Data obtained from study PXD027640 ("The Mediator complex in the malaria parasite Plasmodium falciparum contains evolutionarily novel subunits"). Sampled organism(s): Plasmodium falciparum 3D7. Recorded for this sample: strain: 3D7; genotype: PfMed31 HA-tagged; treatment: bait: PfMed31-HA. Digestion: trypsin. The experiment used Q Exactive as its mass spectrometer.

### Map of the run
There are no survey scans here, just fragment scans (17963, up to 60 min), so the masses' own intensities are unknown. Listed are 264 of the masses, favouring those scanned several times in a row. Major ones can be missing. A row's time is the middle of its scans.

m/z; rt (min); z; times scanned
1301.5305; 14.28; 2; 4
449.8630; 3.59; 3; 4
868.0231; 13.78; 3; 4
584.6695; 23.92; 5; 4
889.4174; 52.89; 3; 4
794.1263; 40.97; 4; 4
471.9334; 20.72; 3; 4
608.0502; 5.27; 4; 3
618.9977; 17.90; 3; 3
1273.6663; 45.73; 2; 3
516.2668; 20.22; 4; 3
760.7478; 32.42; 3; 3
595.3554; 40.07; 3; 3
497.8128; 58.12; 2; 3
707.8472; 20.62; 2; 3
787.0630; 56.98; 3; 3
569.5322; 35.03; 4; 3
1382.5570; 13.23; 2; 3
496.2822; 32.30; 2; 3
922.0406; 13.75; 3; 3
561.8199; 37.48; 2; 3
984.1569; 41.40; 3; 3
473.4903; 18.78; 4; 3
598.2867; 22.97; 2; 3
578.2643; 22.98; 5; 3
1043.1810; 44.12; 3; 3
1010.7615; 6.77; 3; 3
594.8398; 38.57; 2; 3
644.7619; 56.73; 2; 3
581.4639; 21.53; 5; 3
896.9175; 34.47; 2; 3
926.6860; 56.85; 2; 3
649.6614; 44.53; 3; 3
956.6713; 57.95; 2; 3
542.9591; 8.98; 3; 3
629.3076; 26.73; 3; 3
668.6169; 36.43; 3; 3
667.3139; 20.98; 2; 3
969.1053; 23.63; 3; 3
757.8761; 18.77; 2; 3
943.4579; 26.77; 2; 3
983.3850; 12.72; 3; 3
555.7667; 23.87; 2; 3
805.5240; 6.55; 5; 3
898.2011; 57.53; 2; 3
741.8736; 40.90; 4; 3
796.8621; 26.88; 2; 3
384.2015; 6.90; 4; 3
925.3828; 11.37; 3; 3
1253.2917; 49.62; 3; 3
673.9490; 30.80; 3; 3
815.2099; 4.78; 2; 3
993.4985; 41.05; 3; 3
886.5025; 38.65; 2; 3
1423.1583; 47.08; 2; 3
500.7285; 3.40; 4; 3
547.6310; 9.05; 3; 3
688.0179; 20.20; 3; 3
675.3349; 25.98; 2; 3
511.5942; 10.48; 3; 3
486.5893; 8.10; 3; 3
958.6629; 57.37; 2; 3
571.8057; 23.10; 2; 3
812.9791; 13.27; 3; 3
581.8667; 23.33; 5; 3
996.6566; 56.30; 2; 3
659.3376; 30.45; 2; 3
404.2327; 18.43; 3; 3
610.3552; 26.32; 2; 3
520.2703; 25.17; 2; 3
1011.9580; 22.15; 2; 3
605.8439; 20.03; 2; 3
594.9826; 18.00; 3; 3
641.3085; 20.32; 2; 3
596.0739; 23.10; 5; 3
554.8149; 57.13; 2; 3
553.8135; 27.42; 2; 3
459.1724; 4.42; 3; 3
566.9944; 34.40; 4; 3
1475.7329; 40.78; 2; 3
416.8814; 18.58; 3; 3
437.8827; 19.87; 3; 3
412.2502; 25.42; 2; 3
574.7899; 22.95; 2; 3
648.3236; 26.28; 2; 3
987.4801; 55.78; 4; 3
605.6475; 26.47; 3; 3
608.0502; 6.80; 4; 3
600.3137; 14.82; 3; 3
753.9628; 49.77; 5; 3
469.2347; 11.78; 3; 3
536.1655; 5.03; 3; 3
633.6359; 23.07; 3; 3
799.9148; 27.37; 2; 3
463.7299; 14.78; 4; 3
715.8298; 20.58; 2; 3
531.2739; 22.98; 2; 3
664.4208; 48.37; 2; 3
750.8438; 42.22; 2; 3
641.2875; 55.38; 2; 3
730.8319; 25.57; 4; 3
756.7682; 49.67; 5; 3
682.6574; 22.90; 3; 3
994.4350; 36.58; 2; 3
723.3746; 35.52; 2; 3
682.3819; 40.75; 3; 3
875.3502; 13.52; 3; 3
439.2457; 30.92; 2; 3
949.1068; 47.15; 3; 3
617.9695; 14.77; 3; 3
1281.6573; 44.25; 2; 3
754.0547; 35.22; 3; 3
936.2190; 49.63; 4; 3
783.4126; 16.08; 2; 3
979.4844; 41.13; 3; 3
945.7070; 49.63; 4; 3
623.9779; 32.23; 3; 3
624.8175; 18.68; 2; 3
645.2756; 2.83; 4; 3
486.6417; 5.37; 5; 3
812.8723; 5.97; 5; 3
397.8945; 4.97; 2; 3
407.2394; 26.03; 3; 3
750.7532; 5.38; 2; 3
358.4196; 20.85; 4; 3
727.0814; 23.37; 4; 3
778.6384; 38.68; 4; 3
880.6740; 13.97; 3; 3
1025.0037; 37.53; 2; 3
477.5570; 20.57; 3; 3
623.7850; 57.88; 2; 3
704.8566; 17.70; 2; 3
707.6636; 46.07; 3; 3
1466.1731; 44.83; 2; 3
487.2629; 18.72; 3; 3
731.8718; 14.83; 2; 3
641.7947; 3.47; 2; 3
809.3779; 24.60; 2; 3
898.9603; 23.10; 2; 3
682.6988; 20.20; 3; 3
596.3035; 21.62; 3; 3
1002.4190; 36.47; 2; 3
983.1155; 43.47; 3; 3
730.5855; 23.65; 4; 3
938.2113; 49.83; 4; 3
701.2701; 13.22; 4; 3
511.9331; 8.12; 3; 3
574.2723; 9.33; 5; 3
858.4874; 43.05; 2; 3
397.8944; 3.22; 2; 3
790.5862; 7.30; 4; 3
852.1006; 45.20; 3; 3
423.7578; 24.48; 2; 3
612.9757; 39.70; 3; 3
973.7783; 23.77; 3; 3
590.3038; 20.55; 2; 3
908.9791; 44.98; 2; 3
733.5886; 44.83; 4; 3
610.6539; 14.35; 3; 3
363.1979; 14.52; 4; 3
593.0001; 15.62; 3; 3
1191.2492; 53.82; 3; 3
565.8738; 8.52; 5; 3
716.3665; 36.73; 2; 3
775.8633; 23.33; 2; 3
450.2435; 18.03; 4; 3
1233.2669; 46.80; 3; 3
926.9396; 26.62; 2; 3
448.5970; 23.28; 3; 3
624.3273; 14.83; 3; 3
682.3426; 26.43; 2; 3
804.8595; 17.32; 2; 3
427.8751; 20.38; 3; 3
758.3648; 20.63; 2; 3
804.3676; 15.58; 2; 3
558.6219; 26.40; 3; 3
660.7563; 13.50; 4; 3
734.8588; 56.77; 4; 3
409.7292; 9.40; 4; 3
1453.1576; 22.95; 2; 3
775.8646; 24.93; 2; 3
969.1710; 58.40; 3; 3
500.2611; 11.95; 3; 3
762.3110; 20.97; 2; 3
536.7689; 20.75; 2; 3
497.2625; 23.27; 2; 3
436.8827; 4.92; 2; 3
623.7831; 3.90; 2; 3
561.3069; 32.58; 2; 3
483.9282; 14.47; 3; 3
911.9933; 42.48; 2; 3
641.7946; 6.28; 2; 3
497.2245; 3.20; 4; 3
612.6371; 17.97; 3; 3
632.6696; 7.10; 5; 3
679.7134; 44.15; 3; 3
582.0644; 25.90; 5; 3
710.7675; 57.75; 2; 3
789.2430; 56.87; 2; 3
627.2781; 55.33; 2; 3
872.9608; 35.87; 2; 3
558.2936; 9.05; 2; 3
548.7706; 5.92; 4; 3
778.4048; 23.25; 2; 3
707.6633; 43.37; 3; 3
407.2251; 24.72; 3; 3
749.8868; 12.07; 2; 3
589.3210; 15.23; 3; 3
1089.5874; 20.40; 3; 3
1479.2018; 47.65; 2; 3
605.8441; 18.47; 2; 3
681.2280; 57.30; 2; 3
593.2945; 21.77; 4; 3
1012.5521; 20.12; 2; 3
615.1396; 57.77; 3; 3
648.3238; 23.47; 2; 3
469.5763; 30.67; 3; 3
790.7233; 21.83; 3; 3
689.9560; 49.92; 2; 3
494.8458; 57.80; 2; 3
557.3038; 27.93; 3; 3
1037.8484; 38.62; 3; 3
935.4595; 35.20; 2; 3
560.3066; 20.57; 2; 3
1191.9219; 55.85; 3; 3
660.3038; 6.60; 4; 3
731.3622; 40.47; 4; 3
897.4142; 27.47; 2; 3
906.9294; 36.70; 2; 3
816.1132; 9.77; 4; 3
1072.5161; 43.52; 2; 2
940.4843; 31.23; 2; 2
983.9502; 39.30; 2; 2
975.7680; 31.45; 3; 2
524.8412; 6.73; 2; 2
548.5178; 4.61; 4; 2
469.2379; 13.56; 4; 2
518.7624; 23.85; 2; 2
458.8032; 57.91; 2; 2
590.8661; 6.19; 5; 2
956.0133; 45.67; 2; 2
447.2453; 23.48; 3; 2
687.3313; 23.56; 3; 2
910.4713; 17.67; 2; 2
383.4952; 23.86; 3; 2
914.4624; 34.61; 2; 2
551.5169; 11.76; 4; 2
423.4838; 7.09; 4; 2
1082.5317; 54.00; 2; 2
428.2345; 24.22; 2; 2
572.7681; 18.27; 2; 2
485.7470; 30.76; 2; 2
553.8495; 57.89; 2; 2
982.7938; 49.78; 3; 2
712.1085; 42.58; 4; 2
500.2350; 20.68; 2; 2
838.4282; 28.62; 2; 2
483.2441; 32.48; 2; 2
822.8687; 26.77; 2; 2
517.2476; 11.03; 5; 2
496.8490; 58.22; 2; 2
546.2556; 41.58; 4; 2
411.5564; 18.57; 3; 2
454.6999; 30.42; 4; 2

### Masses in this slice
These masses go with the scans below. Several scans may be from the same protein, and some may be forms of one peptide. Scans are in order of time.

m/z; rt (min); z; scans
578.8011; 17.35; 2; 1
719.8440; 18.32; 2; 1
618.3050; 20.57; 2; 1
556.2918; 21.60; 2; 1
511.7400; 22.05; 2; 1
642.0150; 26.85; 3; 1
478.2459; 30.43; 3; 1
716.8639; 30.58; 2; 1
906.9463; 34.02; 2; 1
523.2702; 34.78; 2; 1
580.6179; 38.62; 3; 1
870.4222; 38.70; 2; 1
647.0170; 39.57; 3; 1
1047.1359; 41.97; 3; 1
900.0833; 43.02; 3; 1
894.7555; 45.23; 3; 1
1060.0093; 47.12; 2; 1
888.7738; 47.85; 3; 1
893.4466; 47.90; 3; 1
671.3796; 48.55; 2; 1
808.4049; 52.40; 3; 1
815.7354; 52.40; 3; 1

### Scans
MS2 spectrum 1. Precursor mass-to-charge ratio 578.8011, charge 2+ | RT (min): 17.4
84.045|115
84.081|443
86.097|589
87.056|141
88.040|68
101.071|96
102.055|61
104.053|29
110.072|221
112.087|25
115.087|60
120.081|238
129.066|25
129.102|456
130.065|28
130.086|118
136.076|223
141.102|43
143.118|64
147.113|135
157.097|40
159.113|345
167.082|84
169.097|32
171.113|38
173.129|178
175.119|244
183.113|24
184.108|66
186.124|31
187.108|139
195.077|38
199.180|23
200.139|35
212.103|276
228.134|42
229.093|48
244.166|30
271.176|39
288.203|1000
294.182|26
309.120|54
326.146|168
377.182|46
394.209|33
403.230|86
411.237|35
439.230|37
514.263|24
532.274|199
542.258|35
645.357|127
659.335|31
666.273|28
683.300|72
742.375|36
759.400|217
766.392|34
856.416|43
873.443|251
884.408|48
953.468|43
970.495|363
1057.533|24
Peptide candidates:
1. VSPNNIEDIR (prob. 0.99)
From: Ubiquitin carboxyl-terminal hydrolase 1, putative (PF3D7_0104300, Q8I296)
Ions assigned:
* 175.12 = y1
* 288.20 = y2
* 403.23 = y3
* 532.27 = y4
* 645.36 = y5
* 759.40 = y6
* 873.44 = y7
* 970.50 = y8
* 1057.53 = y9
* 187.11 = b2
* 271.18 = y2-17
* 514.26 = y4-18
* 742.38 = y6-17
* 856.42 = y7-17
* 953.47 = y8-17
* 169.10 = b2-18
* 159.11 = a2
* 184.11 = internal PN-28
* 200.14 = internal NI-28
* 212.10 = internal PN
* 228.13 = internal NI
* 229.09 = internal NN
* 326.15 = internal PNN
* 439.23 = internal PNNI
* 683.30 = internal PNNIED
* 84.05 = immonium E-18
* 86.10 = immonium L/I
* 87.06 = immonium N
* 88.04 = immonium D
* 102.06 = immonium E
* 112.09 = immonium R-17

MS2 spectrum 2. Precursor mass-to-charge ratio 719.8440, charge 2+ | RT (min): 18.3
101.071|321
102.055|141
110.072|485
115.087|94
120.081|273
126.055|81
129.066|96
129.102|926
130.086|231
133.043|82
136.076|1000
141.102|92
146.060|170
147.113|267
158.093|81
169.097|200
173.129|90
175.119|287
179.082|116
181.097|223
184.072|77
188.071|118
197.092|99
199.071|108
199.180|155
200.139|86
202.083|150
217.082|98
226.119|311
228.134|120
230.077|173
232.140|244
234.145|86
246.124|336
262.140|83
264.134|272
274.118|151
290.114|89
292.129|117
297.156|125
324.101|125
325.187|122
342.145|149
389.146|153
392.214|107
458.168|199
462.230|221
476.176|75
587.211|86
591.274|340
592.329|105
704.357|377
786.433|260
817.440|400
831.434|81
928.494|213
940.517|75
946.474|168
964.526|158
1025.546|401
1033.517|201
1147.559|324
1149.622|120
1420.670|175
Peptide candidates:
1. QYNSELIETEGR (prob. 0.99)
From: DNA polymerase alpha subunit B (PF3D7_1463300, Q8IKK3)
Ions assigned:
* 175.12 = y1
* 232.14 = y2
* 462.23 = y4
* 591.27 = y5
* 704.36 = y6
* 817.44 = y7
* 1033.52 = y9
* 1147.56 = y10
* 292.13 = b2
* 158.09 = y1-17
* 274.12 = b2-18
* 389.15 = b3-17
* 476.18 = b4-17
* 101.07 = a1
* 264.13 = a2
* 102.06 = immonium E
* 136.08 = immonium Y

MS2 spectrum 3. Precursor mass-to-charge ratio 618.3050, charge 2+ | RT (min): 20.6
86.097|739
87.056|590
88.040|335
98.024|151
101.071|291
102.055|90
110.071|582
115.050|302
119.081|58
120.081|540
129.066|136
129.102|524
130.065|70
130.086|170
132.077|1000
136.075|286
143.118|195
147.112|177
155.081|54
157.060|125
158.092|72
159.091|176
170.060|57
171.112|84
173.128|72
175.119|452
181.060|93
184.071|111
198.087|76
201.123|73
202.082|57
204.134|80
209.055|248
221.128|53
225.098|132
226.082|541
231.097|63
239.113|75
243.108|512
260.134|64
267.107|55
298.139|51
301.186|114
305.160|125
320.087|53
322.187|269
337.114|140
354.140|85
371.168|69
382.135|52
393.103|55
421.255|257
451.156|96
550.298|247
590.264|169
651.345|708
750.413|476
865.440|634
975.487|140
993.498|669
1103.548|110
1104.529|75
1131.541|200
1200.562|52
Peptide candidates:
1. NQQDVTEVFR (prob. 0.99)
From: Ubiquitin carboxyl-terminal hydrolase 1, putative (PF3D7_0104300, Q8I296)
Ions assigned:
* 175.12 = y1
* 322.19 = y2
* 421.26 = y3
* 550.30 = y4
* 651.35 = y5
* 750.41 = y6
* 865.44 = y7
* 993.50 = y8
* 243.11 = b2
* 371.17 = b3
* 158.09 = y1-17
* 305.16 = y2-17
* 975.49 = y8-18
* 1103.55 = y9-18
* 1104.53 = y9-17
* 225.10 = b2-18
* 226.08 = b2-17
* 354.14 = b3-17
* 87.06 = a1
* 173.13 = internal VT-28
* 201.12 = internal VT
* 231.10 = internal TE
* 88.04 = immonium D
* 101.07 = immonium Q
* 102.06 = immonium E
* 120.08 = immonium F

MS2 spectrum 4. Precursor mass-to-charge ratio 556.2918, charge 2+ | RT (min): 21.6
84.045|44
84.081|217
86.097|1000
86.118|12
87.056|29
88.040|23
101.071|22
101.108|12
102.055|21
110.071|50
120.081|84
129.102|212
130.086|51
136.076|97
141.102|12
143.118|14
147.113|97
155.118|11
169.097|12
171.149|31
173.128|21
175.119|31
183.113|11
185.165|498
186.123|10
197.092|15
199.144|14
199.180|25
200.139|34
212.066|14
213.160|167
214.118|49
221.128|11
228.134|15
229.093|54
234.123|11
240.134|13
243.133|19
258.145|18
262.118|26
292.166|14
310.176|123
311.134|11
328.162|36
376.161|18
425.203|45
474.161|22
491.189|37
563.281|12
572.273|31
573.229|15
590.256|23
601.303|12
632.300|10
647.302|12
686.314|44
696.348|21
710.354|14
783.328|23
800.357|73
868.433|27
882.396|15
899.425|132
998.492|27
Peptide candidates:
1. IVVNNFDYK (prob. 0.99)
From: Ubiquitin carboxyl-terminal hydrolase 1, putative (PF3D7_0104300, Q8I296)
Ions assigned:
* 147.11 = y1
* 310.18 = y2
* 425.20 = y3
* 572.27 = y4
* 686.31 = y5
* 800.36 = y6
* 899.43 = y7
* 998.49 = y8
* 213.16 = b2
* 129.10 = y1-18
* 130.09 = y1-17
* 292.17 = y2-18
* 783.33 = y6-17
* 882.40 = y7-17
* 185.17 = a2
* 171.15 = internal VV-28
* 186.12 = internal VN-28
* 199.14 = internal VV
* 214.12 = internal VN
* 229.09 = internal NN
* 234.12 = internal NF-28
* 262.12 = internal NF
* 328.16 = internal VNN
* 376.16 = internal NNF
* 491.19 = internal NNFD
* 84.08 = immonium K-17
* 86.10 = immonium L/I
* 87.06 = immonium N
* 88.04 = immonium D
* 101.11 = immonium K
* 120.08 = immonium F
* 136.08 = immonium Y

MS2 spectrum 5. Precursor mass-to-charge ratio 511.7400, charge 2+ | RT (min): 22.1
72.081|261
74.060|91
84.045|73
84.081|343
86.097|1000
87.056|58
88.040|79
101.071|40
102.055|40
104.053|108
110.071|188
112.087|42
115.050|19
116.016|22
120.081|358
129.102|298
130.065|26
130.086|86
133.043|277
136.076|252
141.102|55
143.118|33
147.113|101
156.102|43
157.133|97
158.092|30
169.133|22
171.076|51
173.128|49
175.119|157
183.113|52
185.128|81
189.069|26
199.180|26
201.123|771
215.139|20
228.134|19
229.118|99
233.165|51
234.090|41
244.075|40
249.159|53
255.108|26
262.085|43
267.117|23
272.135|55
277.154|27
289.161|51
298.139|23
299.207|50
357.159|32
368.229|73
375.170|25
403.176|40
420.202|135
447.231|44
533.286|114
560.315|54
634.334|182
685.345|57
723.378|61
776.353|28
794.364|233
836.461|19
Peptide candidates:
1. DIC[+57.0215]TIMNR (prob. 0.99)
From: Eukaryotic translation initiation factor 2 subunit beta (PF3D7_1010600, Q8IJT9)
Ions assigned:
* 175.12 = y1
* 289.16 = y2
* 420.20 = y3
* 533.29 = y4
* 634.33 = y5
* 794.36 = y6
* 229.12 = b2
* 158.09 = y1-17
* 272.14 = y2-17
* 403.18 = y3-17
* 776.35 = y6-18
* 88.04 = a1
* 201.12 = a2
* 215.14 = internal TI
* 234.09 = internal C[+57.0215]T-28
* 244.08 = internal C[+57.0215]T-18
* 262.09 = internal C[+57.0215]T
* 357.16 = internal IC[+57.0215]T-18
* 375.17 = internal IC[+57.0215]T
* 74.06 = immonium T
* 86.10 = immonium L/I
* 87.06 = immonium N
* 104.05 = immonium M
* 112.09 = immonium R-17
* 133.04 = immonium C(cam)
Likely co-fragmented peptide: ALIYLASNR/2 at m/z 510.79, with b2 185.13, y4 447.23, y5 560.32, y6 723.38, y7 836.46

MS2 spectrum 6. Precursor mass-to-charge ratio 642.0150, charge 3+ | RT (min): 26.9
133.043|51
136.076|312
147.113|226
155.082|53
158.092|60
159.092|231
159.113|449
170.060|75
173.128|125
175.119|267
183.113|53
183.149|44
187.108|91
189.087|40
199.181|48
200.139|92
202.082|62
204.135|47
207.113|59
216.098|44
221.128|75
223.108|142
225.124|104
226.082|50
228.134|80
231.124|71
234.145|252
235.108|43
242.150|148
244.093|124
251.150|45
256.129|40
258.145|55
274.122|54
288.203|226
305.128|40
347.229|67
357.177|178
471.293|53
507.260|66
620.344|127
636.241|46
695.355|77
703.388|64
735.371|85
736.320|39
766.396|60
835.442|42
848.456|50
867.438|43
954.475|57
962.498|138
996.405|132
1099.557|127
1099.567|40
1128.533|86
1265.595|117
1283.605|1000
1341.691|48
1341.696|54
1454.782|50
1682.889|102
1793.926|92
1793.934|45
Peptide candidates:
1. IQDLINKHNIDLC[+57.0215]ISK (prob. 0.99)
From: Eukaryotic translation initiation factor 2 subunit beta (PF3D7_1010600, Q8IJT9)
Ions assigned:
* 147.11 = y1
* 234.15 = y2
* 347.23 = y3
* 507.26 = y4
* 620.34 = y5
* 735.37 = y6
* 848.46 = y7
* 962.50 = y8
* 1099.56 = y9
* 1341.70 = y11
* 1454.78 = y12
* 1682.89 = y14
* 242.15 = b2
* 357.18 = b3
* 1793.93 = y15-17
* 225.12 = b2-17
* 133.04 = immonium C(cam)

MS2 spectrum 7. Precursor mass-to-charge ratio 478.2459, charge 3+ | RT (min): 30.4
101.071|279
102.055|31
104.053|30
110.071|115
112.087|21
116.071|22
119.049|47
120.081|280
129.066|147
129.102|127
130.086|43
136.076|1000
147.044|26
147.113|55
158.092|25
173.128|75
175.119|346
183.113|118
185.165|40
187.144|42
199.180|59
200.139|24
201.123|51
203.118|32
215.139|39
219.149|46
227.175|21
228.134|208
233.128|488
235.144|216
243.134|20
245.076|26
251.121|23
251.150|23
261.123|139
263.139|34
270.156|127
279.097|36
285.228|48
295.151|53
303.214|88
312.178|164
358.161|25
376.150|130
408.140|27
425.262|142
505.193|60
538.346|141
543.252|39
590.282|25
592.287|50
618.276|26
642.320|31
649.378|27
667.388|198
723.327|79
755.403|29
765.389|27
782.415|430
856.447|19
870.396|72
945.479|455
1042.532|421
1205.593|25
Peptide candidates:
1. GAVYPYDELLHR (prob. 0.99)
From: Eukaryotic translation initiation factor 2 subunit beta (PF3D7_1010600, Q8IJT9)
Ions assigned:
* 175.12 = y1
* 312.18 = y2
* 425.26 = y3
* 538.35 = y4
* 667.39 = y5
* 782.42 = y6
* 945.48 = y7
* 1042.53 = y8
* 1205.59 = y9
* 129.07 = b2
* 228.13 = b3
* 158.09 = y1-17
* 295.15 = y2-17
* 649.38 = y5-18
* 765.39 = y6-17
* 101.07 = a2
* 200.14 = a3
* 199.18 = internal LL-28
* 215.14 = internal EL-28
* 227.18 = internal LL
* 233.13 = internal YP-28
* 235.14 = internal VY-28
* 243.13 = internal EL
* 245.08 = internal DE
* 251.15 = internal LH
* 261.12 = internal YP
* 263.14 = internal VY
* 279.10 = internal YD
* 358.16 = internal DEL
* 376.15 = internal PYD
* 408.14 = internal YDE
* 505.19 = internal PYDE
* 618.28 = internal PYDEL
* 102.06 = immonium E
* 110.07 = immonium H
* 112.09 = immonium R-17
* 136.08 = immonium Y

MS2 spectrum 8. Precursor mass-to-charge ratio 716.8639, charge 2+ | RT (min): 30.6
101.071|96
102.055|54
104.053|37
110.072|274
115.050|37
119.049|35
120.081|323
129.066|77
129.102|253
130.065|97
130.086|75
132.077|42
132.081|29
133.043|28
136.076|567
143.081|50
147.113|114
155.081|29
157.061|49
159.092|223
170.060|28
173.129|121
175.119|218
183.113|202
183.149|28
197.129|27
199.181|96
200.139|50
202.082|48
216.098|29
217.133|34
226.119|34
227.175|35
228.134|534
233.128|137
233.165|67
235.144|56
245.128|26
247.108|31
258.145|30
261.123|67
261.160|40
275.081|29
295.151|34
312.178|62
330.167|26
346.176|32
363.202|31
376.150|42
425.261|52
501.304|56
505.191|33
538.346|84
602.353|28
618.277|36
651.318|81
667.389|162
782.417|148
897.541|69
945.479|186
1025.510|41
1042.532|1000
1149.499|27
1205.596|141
The same neutral mass as scan 7, at another charge and at about the same time. The peaks in common include that scan's y2, y3, y4, y5, y6, y7, y8 and y9.
Peptide candidates:
1. GAVYPYDELLHR (prob. 0.99)
From: Eukaryotic translation initiation factor 2 subunit beta (PF3D7_1010600, Q8IJT9)
Ions assigned:
* 175.12 = y1
* 312.18 = y2
* 425.26 = y3
* 538.35 = y4
* 667.39 = y5
* 782.42 = y6
* 945.48 = y7
* 1042.53 = y8
* 1205.60 = y9
* 129.07 = b2
* 228.13 = b3
* 651.32 = b6
* 295.15 = y2-17
* 1025.51 = y8-17
* 101.07 = a2
* 200.14 = a3
* 199.18 = internal LL-28
* 227.18 = internal LL
* 233.13 = internal YP-28
* 261.12 = internal YP
* 376.15 = internal PYD
* 505.19 = internal PYDE
* 618.28 = internal PYDEL
* 102.06 = immonium E
* 110.07 = immonium H
* 136.08 = immonium Y

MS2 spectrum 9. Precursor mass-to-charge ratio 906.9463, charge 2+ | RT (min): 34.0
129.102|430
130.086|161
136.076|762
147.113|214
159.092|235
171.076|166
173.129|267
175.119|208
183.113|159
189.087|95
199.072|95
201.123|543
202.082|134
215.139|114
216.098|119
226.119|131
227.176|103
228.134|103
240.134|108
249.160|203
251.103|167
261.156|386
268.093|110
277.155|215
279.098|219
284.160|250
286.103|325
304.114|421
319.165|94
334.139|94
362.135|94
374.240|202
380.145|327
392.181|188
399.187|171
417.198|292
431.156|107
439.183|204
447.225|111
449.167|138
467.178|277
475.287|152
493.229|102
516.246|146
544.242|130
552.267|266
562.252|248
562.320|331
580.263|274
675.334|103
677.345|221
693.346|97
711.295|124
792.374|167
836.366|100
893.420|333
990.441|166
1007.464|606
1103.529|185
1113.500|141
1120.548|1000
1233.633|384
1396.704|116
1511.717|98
Peptide candidates:
1. LSTDYILNTDDSTLNK (prob. 0.99)
From: Protein KRI1, putative (PF3D7_0825500, Q8IB88)
Ions assigned:
* 147.11 = y1
* 261.16 = y2
* 374.24 = y3
* 475.29 = y4
* 562.32 = y5
* 677.35 = y6
* 792.37 = y7
* 893.42 = y8
* 1007.46 = y9
* 1120.55 = y10
* 1233.63 = y11
* 1396.70 = y12
* 1511.72 = y13
* 201.12 = b2
* 417.20 = b4
* 580.26 = b5
* 693.35 = b6
* 129.10 = y1-18
* 130.09 = y1-17
* 990.44 = y9-17
* 1103.53 = y10-17
* 552.27 = y10-17^2+
* 183.11 = b2-18
* 284.16 = b3-18
* 399.19 = b4-18
* 562.25 = b5-18
* 675.33 = b6-18
* 173.13 = a2
* 171.08 = internal ST-18
* 189.09 = internal ST
* 215.14 = internal TL
* 216.10 = internal NT
* 227.18 = internal IL
* 228.13 = internal LN
* 249.16 = internal YI-28
* 251.10 = internal DY-28
* 277.16 = internal YI
* 279.10 = internal DY
* 286.10 = internal STD-18
* 304.11 = internal STD
* 362.14 = internal TDY-18
* 380.15 = internal TDY
* 392.18 = internal DYI
* 467.18 = internal STDY
* 493.23 = internal TDYI
* 136.08 = immonium Y

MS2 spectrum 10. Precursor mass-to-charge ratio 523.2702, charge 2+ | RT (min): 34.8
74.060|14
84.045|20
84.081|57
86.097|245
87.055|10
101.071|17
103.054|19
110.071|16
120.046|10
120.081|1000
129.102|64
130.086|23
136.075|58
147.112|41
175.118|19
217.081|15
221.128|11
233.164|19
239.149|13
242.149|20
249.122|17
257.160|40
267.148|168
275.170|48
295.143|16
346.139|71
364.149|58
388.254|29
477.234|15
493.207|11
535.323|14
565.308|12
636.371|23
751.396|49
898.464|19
Peptide candidates:
1. FFDTFIQK (prob. 0.99)
From: Ubiquitin carboxyl-terminal hydrolase 1, putative (PF3D7_0104300, Q8I296)
Ions assigned:
* 147.11 = y1
* 275.17 = y2
* 388.25 = y3
* 535.32 = y4
* 636.37 = y5
* 751.40 = y6
* 898.46 = y7
* 295.14 = b2
* 129.10 = y1-18
* 130.09 = y1-17
* 257.16 = y2-18
* 493.21 = b4-18
* 267.15 = a2
* 217.08 = internal DT
* 221.13 = internal TF-28
* 242.15 = internal IQ
* 249.12 = internal TF
* 346.14 = internal FDT-18
* 364.15 = internal FDT
* 477.23 = internal DTFI
* 74.06 = immonium T
* 84.05 = immonium Q-17
* 84.08 = immonium K-17
* 86.10 = immonium L/I
* 101.07 = immonium Q
* 120.08 = immonium F

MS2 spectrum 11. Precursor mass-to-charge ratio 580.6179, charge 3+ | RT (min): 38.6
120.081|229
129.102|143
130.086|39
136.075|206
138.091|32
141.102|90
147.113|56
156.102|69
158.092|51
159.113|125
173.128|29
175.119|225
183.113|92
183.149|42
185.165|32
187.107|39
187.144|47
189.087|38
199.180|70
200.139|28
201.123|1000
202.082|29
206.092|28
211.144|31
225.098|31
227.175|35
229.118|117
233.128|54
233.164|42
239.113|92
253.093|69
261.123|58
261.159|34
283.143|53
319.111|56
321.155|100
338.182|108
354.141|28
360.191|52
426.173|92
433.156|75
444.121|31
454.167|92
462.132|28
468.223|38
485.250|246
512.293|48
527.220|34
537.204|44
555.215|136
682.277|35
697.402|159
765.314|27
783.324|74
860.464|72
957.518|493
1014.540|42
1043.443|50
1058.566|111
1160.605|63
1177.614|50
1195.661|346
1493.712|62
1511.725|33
Peptide candidates:
1. DLSNDHTPYVLFYR (prob. 0.99)
From: Ubiquitin carboxyl-terminal hydrolase 1, putative (PF3D7_0104300, Q8I296)
Ions assigned:
* 175.12 = y1
* 338.18 = y2
* 485.25 = y3
* 697.40 = y5
* 860.46 = y6
* 957.52 = y7
* 1058.57 = y8
* 1511.73 = y12
* 229.12 = b2
* 682.28 = b6
* 783.32 = b7
* 1043.44 = b9
* 158.09 = y1-17
* 321.16 = y2-17
* 468.22 = y3-17
* 1177.61 = y9-18
* 1493.71 = y12-18
* 765.31 = b7-18
* 201.12 = a2
* 202.08 = internal SN
* 225.10 = internal DH-28
* 233.13 = internal PY-28
* 233.16 = internal LF-28
* 239.11 = internal HT
* 253.09 = internal DH
* 261.12 = internal PY
* 261.16 = internal LF
* 354.14 = internal DHT
* 360.19 = internal PYV
* 454.17 = internal SNDH
* 120.08 = immonium F
* 136.08 = immonium Y

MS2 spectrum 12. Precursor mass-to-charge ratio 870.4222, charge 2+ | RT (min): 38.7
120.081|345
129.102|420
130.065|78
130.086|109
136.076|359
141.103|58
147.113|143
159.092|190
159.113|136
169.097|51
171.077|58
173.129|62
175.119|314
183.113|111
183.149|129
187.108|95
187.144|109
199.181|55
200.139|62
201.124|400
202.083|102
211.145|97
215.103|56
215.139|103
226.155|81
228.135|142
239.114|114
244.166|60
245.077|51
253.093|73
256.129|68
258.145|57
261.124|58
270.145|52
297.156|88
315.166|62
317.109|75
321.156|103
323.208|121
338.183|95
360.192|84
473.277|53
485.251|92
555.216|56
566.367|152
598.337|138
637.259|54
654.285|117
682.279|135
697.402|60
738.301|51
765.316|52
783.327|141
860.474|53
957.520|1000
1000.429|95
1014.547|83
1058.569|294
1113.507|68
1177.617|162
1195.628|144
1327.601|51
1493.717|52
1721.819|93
Same neutral mass as scan 11, in a different charge state and at about the same time. Shared peaks include scan 11's b7, y1, y2, y3, y5, y6, y7 and y8.
Peptide candidates:
1. DLSNDHTPYVLFYR (prob. 0.99)
From: Ubiquitin carboxyl-terminal hydrolase 1, putative (PF3D7_0104300, Q8I296)
Ions assigned:
* 175.12 = y1
* 338.18 = y2
* 485.25 = y3
* 598.34 = y4
* 697.40 = y5
* 860.47 = y6
* 957.52 = y7
* 1058.57 = y8
* 1195.63 = y9
* 682.28 = b6
* 783.33 = b7
* 321.16 = y2-17
* 1177.62 = y9-18
* 1493.72 = y12-18
* 765.32 = b7-18
* 201.12 = a2
* 654.29 = a6
* 202.08 = internal SN
* 239.11 = internal HT
* 253.09 = internal DH
* 261.12 = internal PY
* 297.16 = internal LSN-18
* 315.17 = internal LSN
* 317.11 = internal SND
* 360.19 = internal PYV
* 473.28 = internal PYVL
* 120.08 = immonium F
* 136.08 = immonium Y

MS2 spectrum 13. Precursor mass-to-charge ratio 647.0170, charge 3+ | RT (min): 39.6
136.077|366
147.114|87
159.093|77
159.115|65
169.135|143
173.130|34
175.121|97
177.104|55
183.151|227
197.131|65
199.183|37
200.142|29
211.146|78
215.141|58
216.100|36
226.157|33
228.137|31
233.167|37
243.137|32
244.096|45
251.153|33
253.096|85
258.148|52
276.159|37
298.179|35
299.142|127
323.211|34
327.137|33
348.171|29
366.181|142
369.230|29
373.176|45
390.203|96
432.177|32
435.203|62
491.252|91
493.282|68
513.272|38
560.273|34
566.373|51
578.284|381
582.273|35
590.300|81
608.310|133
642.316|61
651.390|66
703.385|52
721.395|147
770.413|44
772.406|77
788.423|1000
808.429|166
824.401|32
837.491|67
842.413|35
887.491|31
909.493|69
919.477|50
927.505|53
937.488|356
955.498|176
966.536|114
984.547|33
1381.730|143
Peptide candidates:
1. EIIHDLSFPVPISTNEK (prob. 0.90)
From: Ubiquitin carboxyl-terminal hydrolase 1, putative (PF3D7_0104300, Q8I296)
Ions assigned:
* 147.11 = y1
* 276.16 = y2
* 390.20 = y3
* 491.25 = y4
* 578.28 = y5
* 788.42 = y7
* 887.49 = y8
* 984.55 = y9
* 243.14 = b2
* 493.28 = b4
* 608.31 = b5
* 721.40 = b6
* 808.43 = b7
* 955.50 = b8
* 258.15 = y2-18
* 373.18 = y3-17
* 560.27 = y5-18
* 770.41 = y7-18
* 966.54 = y9-18
* 590.30 = b5-18
* 703.39 = b6-18
* 937.49 = b8-18
* 215.14 = a2
* 927.51 = a8
* 169.14 = internal PV-28
* 183.15 = internal PI-28
* 197.13 = internal PV
* 211.15 = internal PI
* 216.10 = internal TN
* 244.10 = internal NE
* 251.15 = internal IH
* 253.10 = internal HD
* 298.18 = internal PIS
* 366.18 = internal IHD
* 432.18 = internal STNE
* 513.27 = internal PISTN
* 642.32 = internal PISTNE

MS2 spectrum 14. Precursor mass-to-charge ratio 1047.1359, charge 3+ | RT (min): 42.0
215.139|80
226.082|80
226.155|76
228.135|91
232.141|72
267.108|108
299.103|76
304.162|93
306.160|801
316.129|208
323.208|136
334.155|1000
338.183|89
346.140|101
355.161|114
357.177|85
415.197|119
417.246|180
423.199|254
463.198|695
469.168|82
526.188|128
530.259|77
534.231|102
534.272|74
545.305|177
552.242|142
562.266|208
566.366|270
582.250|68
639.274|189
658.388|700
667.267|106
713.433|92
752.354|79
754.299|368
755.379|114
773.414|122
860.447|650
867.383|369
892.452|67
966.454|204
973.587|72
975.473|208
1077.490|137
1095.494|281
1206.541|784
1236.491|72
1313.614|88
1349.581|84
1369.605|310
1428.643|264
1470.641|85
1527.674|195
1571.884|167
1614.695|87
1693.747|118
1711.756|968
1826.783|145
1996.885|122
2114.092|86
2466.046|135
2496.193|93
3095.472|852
Peptide candidates:
1. FWEVISDEHGIDPSGTYC[+71.0371]GDSDLQLER (prob. 0.75)
From: Tubulin beta chain (PF10_0084, Q7KQL5), if the peptide is right
Ions assigned:
* 304.16 = y2
* 417.25 = y3
* 545.31 = y4
* 658.39 = y5
* 773.41 = y6
* 860.45 = y7
* 975.47 = y8
* 1206.54 = y10
* 1369.61 = y11
* 1470.64 = y12
* 1527.67 = y13
* 1614.70 = y14
* 1711.76 = y15
* 1826.78 = y16
* 1996.89 = y18
* 334.16 = b2
* 463.20 = b3
* 562.27 = b4
* 1313.61 = b11
* 1428.64 = b12
* 1693.75 = y15-18
* 306.16 = a2
* 534.27 = a4
* 267.11 = internal EH
* 316.13 = internal WE
* 357.18 = internal DLQ
* 415.20 = internal WEV
* 423.20 = internal HGID
* 469.17 = internal SDEH

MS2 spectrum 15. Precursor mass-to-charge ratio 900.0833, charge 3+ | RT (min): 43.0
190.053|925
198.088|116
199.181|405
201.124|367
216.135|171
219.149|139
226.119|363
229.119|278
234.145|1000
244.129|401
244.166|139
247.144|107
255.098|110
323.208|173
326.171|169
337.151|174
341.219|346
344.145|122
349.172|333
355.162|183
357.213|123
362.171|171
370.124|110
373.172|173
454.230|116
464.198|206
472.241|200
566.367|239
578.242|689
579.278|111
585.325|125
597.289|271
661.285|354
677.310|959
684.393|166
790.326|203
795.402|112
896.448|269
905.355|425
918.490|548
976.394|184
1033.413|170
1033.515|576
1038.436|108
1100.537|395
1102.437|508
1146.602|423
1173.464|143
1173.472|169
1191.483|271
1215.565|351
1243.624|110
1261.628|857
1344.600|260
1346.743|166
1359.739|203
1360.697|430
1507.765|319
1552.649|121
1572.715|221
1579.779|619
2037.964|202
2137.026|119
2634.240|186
Peptide candidates:
1. [+42.0106]-M[+15.9949]EDKVEDAGSAFVDLDKIVNDDSK (prob. 0.99)
From: Eukaryotic translation initiation factor 2 subunit beta (PF3D7_1010600, Q8IJT9)
Ions assigned:
* 234.15 = y2
* 349.17 = y3
* 464.20 = y4
* 578.24 = y5
* 677.31 = y6
* 918.49 = y8
* 1033.52 = y9
* 1146.60 = y10
* 1261.63 = y11
* 1360.70 = y12
* 1507.77 = y13
* 2037.96 = y19
* 2137.03 = y20
* 190.05 = b1
* 661.29 = b5
* 790.33 = b6
* 905.36 = b7
* 976.39 = b8
* 1033.41 = b9
* 1191.48 = b11
* 1552.65 = b14
* 216.14 = y2-18
* 1243.62 = y11-18
* 255.10 = b2-64
* 370.12 = b3-64
* 597.29 = b5-64
* 1102.44 = b10-18
* 1173.47 = b11-18
* 201.12 = internal VE-28
* 219.15 = internal FV-28
* 229.12 = internal VE
* 244.13 = internal DK
* 247.14 = internal FV
* 344.15 = internal VED
* 355.16 = internal EDK-18
* 357.21 = internal KVE
* 362.17 = internal FVD
* 373.17 = internal EDK
* 472.24 = internal EDKV
Likely co-fragmented peptide: LIDLEDGFTDTQYIR/2 at m/z 899.95, with y6 795.40, y7 896.45, y9 1100.54, y10 1215.57, y11 1344.60, y13 1572.72

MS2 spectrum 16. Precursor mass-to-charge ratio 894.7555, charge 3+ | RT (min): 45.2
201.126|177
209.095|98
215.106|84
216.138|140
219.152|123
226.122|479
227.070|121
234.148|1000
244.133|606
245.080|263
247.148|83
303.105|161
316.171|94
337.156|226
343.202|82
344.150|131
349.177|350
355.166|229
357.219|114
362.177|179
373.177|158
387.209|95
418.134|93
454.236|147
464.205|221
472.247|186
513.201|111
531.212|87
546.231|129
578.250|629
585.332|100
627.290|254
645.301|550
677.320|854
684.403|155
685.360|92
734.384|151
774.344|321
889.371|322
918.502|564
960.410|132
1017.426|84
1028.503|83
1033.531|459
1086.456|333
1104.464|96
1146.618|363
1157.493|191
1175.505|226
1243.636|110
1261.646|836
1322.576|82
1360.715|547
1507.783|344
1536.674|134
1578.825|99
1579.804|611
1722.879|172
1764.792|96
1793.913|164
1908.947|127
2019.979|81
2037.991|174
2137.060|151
Against scan 15, the neutral mass is about 15.98 Da lighter. The peaks in common include scan 15's y8, y9, y10, y11, y12, y13, y19 and y20. Moved by the same mass: that scan's b5 to 645.30, b6 to 774.34, b7 to 889.37, b8 to 960.41, b9 to 1017.43.
Peptide candidates:
1. [+42.0106]-MEDKVEDAGSAFVDLDKIVNDDSK (prob. 0.99)
From: Eukaryotic translation initiation factor 2 subunit beta (PF3D7_1010600, Q8IJT9)
Ions assigned:
* 234.15 = y2
* 349.18 = y3
* 464.21 = y4
* 578.25 = y5
* 677.32 = y6
* 918.50 = y8
* 1033.53 = y9
* 1146.62 = y10
* 1261.65 = y11
* 1360.72 = y12
* 1507.78 = y13
* 1578.83 = y14
* 1722.88 = y16
* 1793.91 = y17
* 1908.95 = y18
* 2037.99 = y19
* 2137.06 = y20
* 303.11 = b2
* 418.13 = b3
* 546.23 = b4
* 645.30 = b5
* 774.34 = b6
* 889.37 = b7
* 960.41 = b8
* 1017.43 = b9
* 1104.46 = b10
* 1175.51 = b11
* 1322.58 = b12
* 1536.67 = b14
* 1764.79 = b16
* 216.14 = y2-18
* 1243.64 = y11-18
* 2019.98 = y19-18
* 627.29 = b5-18
* 1086.46 = b10-18
* 1157.49 = b11-18
* 215.11 = internal VD
* 219.15 = internal FV-28
* 227.07 = internal ED-18
* 244.13 = internal DK
* 245.08 = internal ED
* 247.15 = internal FV
* 343.20 = internal DKV
* 344.15 = internal VED
* 355.17 = internal EDK-18
* 357.22 = internal KVE
* 362.18 = internal FVD
* 373.18 = internal EDK
* 472.25 = internal EDKV

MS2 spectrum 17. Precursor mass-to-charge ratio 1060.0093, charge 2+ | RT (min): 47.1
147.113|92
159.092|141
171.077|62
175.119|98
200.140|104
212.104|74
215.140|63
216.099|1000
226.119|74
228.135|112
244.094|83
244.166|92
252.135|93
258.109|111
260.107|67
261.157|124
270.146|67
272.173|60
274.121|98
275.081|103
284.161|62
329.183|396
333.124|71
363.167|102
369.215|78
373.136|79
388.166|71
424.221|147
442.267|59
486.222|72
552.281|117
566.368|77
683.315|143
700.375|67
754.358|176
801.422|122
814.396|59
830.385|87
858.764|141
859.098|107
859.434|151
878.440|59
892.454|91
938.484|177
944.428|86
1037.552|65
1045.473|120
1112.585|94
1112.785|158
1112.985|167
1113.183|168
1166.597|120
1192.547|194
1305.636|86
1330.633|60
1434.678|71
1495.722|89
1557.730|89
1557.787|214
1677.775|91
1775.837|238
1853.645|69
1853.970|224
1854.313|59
Peptide candidates:
1. TNILDQEIFTNFMQYNK (prob. 0.99)
From: Uncharacterized protein (PF3D7_1410700, Q8ILY8)
Ions assigned:
* 147.11 = y1
* 261.16 = y2
* 424.22 = y3
* 552.28 = y4
* 683.32 = y5
* 830.39 = y6
* 944.43 = y7
* 1045.47 = y8
* 1192.55 = y9
* 1305.64 = y10
* 1434.68 = y11
* 1677.78 = y13
* 216.10 = b2
* 329.18 = b3
* 442.27 = b4
* 814.40 = b7
* 363.17 = internal FTN
* 373.14 = internal DQE
* 486.22 = internal LDQE

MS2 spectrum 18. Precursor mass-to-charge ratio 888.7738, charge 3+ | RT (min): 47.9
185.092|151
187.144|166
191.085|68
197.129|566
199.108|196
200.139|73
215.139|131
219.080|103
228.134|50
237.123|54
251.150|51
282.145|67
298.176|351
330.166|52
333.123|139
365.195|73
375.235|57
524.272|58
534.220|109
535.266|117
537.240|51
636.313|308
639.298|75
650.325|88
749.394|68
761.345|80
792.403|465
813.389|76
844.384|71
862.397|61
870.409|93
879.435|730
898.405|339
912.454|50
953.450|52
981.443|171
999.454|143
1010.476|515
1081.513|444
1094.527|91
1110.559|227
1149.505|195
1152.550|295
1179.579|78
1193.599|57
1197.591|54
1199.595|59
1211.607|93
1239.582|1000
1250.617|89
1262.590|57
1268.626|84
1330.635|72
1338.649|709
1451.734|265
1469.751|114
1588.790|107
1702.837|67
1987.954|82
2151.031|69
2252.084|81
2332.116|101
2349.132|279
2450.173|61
Peptide candidates:
1. LTTPTYGDLNHLVSAAMSGVTC[+57.0215]SLR (prob. 0.99)
From: Tubulin beta chain (PF10_0084, Q7KQL5) (or a close relative)
Ions assigned:
* 375.24 = y3
* 535.27 = y4
* 636.31 = y5
* 792.40 = y7
* 879.44 = y8
* 1010.48 = y9
* 1081.51 = y10
* 1152.55 = y11
* 1239.58 = y12
* 1338.65 = y13
* 1451.73 = y14
* 1588.79 = y15
* 1702.84 = y16
* 1987.95 = y19
* 2151.03 = y20
* 2252.08 = y21
* 2349.13 = y22
* 2450.17 = y23
* 215.14 = b2
* 2332.12 = y22-17
* 197.13 = b2-18
* 298.18 = b3-18
* 187.14 = a2
* 199.11 = internal TP
* 200.14 = internal LN-28
* 228.13 = internal LN
* 251.15 = internal HL
* 365.20 = internal LNH
* 534.22 = internal PTYGD
Likely co-fragmented peptide: SMNIMNSFLVDTFEK/2 at m/z 888.42, with b2 219.08, b3 333.12, y4 524.27, y5 639.30, y10 1199.60, y11 1330.64

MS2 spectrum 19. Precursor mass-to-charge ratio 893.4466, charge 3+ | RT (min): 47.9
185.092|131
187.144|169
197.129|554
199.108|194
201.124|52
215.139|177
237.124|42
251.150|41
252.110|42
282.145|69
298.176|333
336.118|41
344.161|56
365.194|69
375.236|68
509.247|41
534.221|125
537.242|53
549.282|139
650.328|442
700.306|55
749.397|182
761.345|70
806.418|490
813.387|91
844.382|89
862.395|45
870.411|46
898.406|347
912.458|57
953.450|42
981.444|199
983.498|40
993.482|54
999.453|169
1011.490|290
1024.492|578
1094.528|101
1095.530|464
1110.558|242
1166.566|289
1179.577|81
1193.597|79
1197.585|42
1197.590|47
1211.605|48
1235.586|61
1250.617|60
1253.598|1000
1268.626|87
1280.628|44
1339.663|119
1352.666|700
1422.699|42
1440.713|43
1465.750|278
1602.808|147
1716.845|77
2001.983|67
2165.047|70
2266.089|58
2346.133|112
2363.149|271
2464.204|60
Compared with scan 18, the neutral mass is about 14.02 Da heavier. Recurring here: scan 18's b2 and y3. Shifted by that mass: scan 18's y4 to 549.28, y5 to 650.33, y7 to 806.42, y9 to 1024.49, y10 to 1095.53.
Peptide candidates:
1. LTTPTYGDLNHLVSAAMSGVTC[+71.0371]SLR (prob. 0.90)
From: Tubulin beta chain (PF10_0084, Q7KQL5) (or a close relative)
Ions assigned:
* 375.24 = y3
* 549.28 = y4
* 650.33 = y5
* 749.40 = y6
* 806.42 = y7
* 1024.49 = y9
* 1095.53 = y10
* 1166.57 = y11
* 1253.60 = y12
* 1352.67 = y13
* 1465.75 = y14
* 1602.81 = y15
* 1716.85 = y16
* 2001.98 = y19
* 2165.05 = y20
* 2266.09 = y21
* 2363.15 = y22
* 2464.20 = y23
* 215.14 = b2
* 1235.59 = y12-18
* 2346.13 = y22-17
* 197.13 = b2-18
* 298.18 = b3-18
* 187.14 = a2
* 1339.66 = precursor^2+
* 199.11 = internal TP
* 201.12 = internal VT
* 251.15 = internal HL
* 252.11 = internal NH
* 336.12 = internal YGD
* 365.19 = internal LNH
* 534.22 = internal PTYGD

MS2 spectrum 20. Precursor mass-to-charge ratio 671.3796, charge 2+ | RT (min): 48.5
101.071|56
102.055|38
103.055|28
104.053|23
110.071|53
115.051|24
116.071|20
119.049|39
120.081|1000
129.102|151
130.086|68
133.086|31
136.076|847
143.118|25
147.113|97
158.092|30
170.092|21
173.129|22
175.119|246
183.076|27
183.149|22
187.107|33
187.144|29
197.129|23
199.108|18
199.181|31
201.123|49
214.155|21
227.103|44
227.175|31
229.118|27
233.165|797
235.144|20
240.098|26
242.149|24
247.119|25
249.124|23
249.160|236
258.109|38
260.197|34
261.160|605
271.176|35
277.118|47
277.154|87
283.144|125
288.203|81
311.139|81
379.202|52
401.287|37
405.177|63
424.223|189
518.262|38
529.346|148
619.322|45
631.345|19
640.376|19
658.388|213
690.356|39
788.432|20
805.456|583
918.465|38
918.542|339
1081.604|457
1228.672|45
Peptide candidates:
1. LFYLFEQILR (prob. 0.99)
From: DNA polymerase alpha subunit B (PF3D7_1463300, Q8IKK3)
Ions assigned:
* 175.12 = y1
* 288.20 = y2
* 401.29 = y3
* 529.35 = y4
* 658.39 = y5
* 805.46 = y6
* 918.54 = y7
* 1081.60 = y8
* 1228.67 = y9
* 261.16 = b2
* 424.22 = b3
* 158.09 = y1-17
* 271.18 = y2-17
* 640.38 = y5-18
* 788.43 = y6-17
* 233.17 = a2
* 199.18 = internal IL-28
* 214.16 = internal QI-28
* 227.18 = internal IL
* 240.10 = internal EQ-18
* 242.15 = internal QI
* 249.12 = internal FE-28
* 249.16 = internal YL-28
* 258.11 = internal EQ
* 277.12 = internal FE
* 277.15 = internal YL
* 283.14 = internal FY-28
* 311.14 = internal FY
* 405.18 = internal FEQ
* 518.26 = internal LFEQ
* 101.07 = immonium Q
* 102.06 = immonium E
* 120.08 = immonium F
* 136.08 = immonium Y

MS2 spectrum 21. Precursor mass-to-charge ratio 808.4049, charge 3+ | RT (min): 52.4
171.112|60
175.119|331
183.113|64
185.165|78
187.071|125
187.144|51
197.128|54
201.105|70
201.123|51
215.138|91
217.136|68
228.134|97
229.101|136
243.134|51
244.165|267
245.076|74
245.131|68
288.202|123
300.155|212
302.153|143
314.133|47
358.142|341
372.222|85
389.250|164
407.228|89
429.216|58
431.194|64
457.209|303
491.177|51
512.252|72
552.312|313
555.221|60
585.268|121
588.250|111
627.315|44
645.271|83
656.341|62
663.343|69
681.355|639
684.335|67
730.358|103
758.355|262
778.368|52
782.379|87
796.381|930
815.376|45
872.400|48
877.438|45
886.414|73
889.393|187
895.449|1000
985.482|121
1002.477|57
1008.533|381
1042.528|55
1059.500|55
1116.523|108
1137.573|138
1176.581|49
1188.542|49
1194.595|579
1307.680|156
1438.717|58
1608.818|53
Peptide candidates:
1. AGVPMEVMGLMLGEIVDEYTIR (prob. 0.99)
From: 26S proteasome regulatory subunit RPN11, putative (PF3D7_1368100, Q8ID28)
Ions assigned:
* 175.12 = y1
* 288.20 = y2
* 389.25 = y3
* 552.31 = y4
* 681.36 = y5
* 796.38 = y6
* 895.45 = y7
* 1008.53 = y8
* 1137.57 = y9
* 1194.60 = y10
* 1307.68 = y11
* 1438.72 = y12
* 1608.82 = y14
* 1176.58 = y21^2+
* 228.13 = b3
* 585.27 = b6
* 684.34 = b7
* 815.38 = b8
* 872.40 = b9
* 985.48 = b10
* 1116.52 = b11
* 372.22 = y3-17
* 663.34 = y5-18
* 778.37 = y6-18
* 877.44 = y7-18
* 656.34 = a7
* 171.11 = internal GL
* 187.07 = internal GE
* 187.14 = internal TI-28
* 197.13 = internal VP
* 201.11 = internal PM-28
* 215.14 = internal TI
* 217.14 = internal LM-28
* 229.10 = internal PM
* 243.13 = internal EI
* 245.08 = internal DE
* 245.13 = internal LM
* 300.16 = internal LGE
* 302.15 = internal MGL
* 358.14 = internal PME
* 431.19 = internal MLGE
* 457.21 = internal VPME
* 588.25 = internal PMEVM
* 645.27 = internal PMEVMG

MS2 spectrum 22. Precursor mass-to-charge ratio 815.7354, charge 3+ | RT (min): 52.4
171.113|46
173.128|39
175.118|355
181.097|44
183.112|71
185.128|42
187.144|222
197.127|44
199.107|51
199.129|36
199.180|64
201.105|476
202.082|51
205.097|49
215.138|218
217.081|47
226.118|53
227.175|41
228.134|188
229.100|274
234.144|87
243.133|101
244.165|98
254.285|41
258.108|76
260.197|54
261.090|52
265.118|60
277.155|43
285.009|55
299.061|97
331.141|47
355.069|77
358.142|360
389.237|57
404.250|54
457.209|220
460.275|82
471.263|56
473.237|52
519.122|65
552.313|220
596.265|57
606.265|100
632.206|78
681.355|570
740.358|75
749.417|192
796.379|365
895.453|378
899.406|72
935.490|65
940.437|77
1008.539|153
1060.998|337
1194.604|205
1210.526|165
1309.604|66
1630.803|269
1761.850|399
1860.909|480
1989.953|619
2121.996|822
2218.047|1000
Against scan 21, this peptide measures about 21.99 Da heavier. Shared peaks include that scan's b3, y1, y4, y5, y6, y7 and y8. Shifted by that mass: scan 21's y14 to 1630.80.
Peptide candidates:
1. AGVPMEVMGLMLGEIVDEYTIR + a sodium ion in place of a proton (+21.982 Da) (site open) (prob. 0.90)
From: 26S proteasome regulatory subunit RPN11, putative (PF3D7_1368100, Q8ID28)
Ions assigned:
* 175.12 = y1
* 552.31 = y4
* 681.36 = y5
* 796.38 = y6
* 895.45 = y7
* 1008.54 = y8
* 1630.80 = y14
* 1761.85 = y15
* 1860.91 = y16
* 1989.95 = y17
* 1061.00 = y18^2+
* 2218.05 = y19
* 228.13 = b3
* 171.11 = internal GL
* 187.14 = internal TI-28
* 197.13 = internal VP
* 201.11 = internal PM-28
* 215.14 = internal TI
* 229.10 = internal PM
* 261.09 = internal ME
* 265.12 = internal YT
* 358.14 = internal PME
* 457.21 = internal VPME

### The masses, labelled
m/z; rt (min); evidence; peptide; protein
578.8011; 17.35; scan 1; VSPNNIEDIR; Ubiquitin carboxyl-terminal hydrolase 1, putative (Q8I296)
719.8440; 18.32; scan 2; QYNSELIETEGR; DNA polymerase alpha subunit B (Q8IKK3)
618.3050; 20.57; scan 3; NQQDVTEVFR; Ubiquitin carboxyl-terminal hydrolase 1, putative (Q8I296)
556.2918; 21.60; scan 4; IVVNNFDYK; Ubiquitin carboxyl-terminal hydrolase 1, putative (Q8I296)
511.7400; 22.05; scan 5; DIC[+57.0215]TIMNR; Eukaryotic translation initiation factor 2 subunit beta (Q8IJT9)
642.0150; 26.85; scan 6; IQDLINKHNIDLC[+57.0215]ISK; Eukaryotic translation initiation factor 2 subunit beta (Q8IJT9)
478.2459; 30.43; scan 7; GAVYPYDELLHR; Eukaryotic translation initiation factor 2 subunit beta (Q8IJT9)
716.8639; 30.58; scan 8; GAVYPYDELLHR; Eukaryotic translation initiation factor 2 subunit beta (Q8IJT9)
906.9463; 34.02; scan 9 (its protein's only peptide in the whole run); LSTDYILNTDDSTLNK; Protein KRI1, putative (Q8IB88) (rests on one peptide)
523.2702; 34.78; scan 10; FFDTFIQK; Ubiquitin carboxyl-terminal hydrolase 1, putative (Q8I296)
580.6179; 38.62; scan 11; DLSNDHTPYVLFYR; Ubiquitin carboxyl-terminal hydrolase 1, putative (Q8I296)
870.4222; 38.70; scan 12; DLSNDHTPYVLFYR; Ubiquitin carboxyl-terminal hydrolase 1, putative (Q8I296)
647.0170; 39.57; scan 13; EIIHDLSFPVPISTNEK; Ubiquitin carboxyl-terminal hydrolase 1, putative (Q8I296)
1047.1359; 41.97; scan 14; FWEVISDEHGIDPSGTYC[+71.0371]GDSDLQLER (uncertain); PF10_0084, if the peptide is right
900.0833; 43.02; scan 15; [+42.0106]-M[+15.9949]EDKVEDAGSAFVDLDKIVNDDSK; Eukaryotic translation initiation factor 2 subunit beta (Q8IJT9)
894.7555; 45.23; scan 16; [+42.0106]-MEDKVEDAGSAFVDLDKIVNDDSK; Eukaryotic translation initiation factor 2 subunit beta (Q8IJT9)
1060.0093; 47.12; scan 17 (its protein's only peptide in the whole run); TNILDQEIFTNFMQYNK; Uncharacterized protein (Q8ILY8) (rests on one peptide)
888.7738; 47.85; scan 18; LTTPTYGDLNHLVSAAMSGVTC[+57.0215]SLR; PF10_0084 (or a close relative)
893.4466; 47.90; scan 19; LTTPTYGDLNHLVSAAMSGVTC[+71.0371]SLR; PF10_0084 (or a close relative)
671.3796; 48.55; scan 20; LFYLFEQILR; DNA polymerase alpha subunit B (Q8IKK3)
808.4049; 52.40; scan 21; AGVPMEVMGLMLGEIVDEYTIR; 26S proteasome regulatory subunit RPN11, putative (Q8ID28)
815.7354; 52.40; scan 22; AGVPMEVMGLMLGEIVDEYTIR and a sodium ion in place of a proton (+21.982 Da), position not fixed by the fragments; 26S proteasome regulatory subunit RPN11, putative (Q8ID28)

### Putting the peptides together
- Scans 1, 3, 4, 10, 11, 12 and 13: 6 peptides of Ubiquitin carboxyl-terminal hydrolase 1, putative (PF3D7_0104300, Q8I296). These scans cover residues 3129-3138, 3271-3280, 3319-3335, 3341-3348, 3410-3418 and 3474-3487 of its 3499 residues.
- Scans 2 and 20: 2 peptides of DNA polymerase alpha subunit B (PF3D7_1463300, Q8IKK3). These scans cover residues 77-88 and 427-436 of its 539 residues.
- Scans 5, 6, 7, 8, 15 and 16: 4 peptides of Eukaryotic translation initiation factor 2 subunit beta (PF3D7_1010600, Q8IJT9). These scans cover residues 1-24, 60-87 and 111-118 of its 222 residues.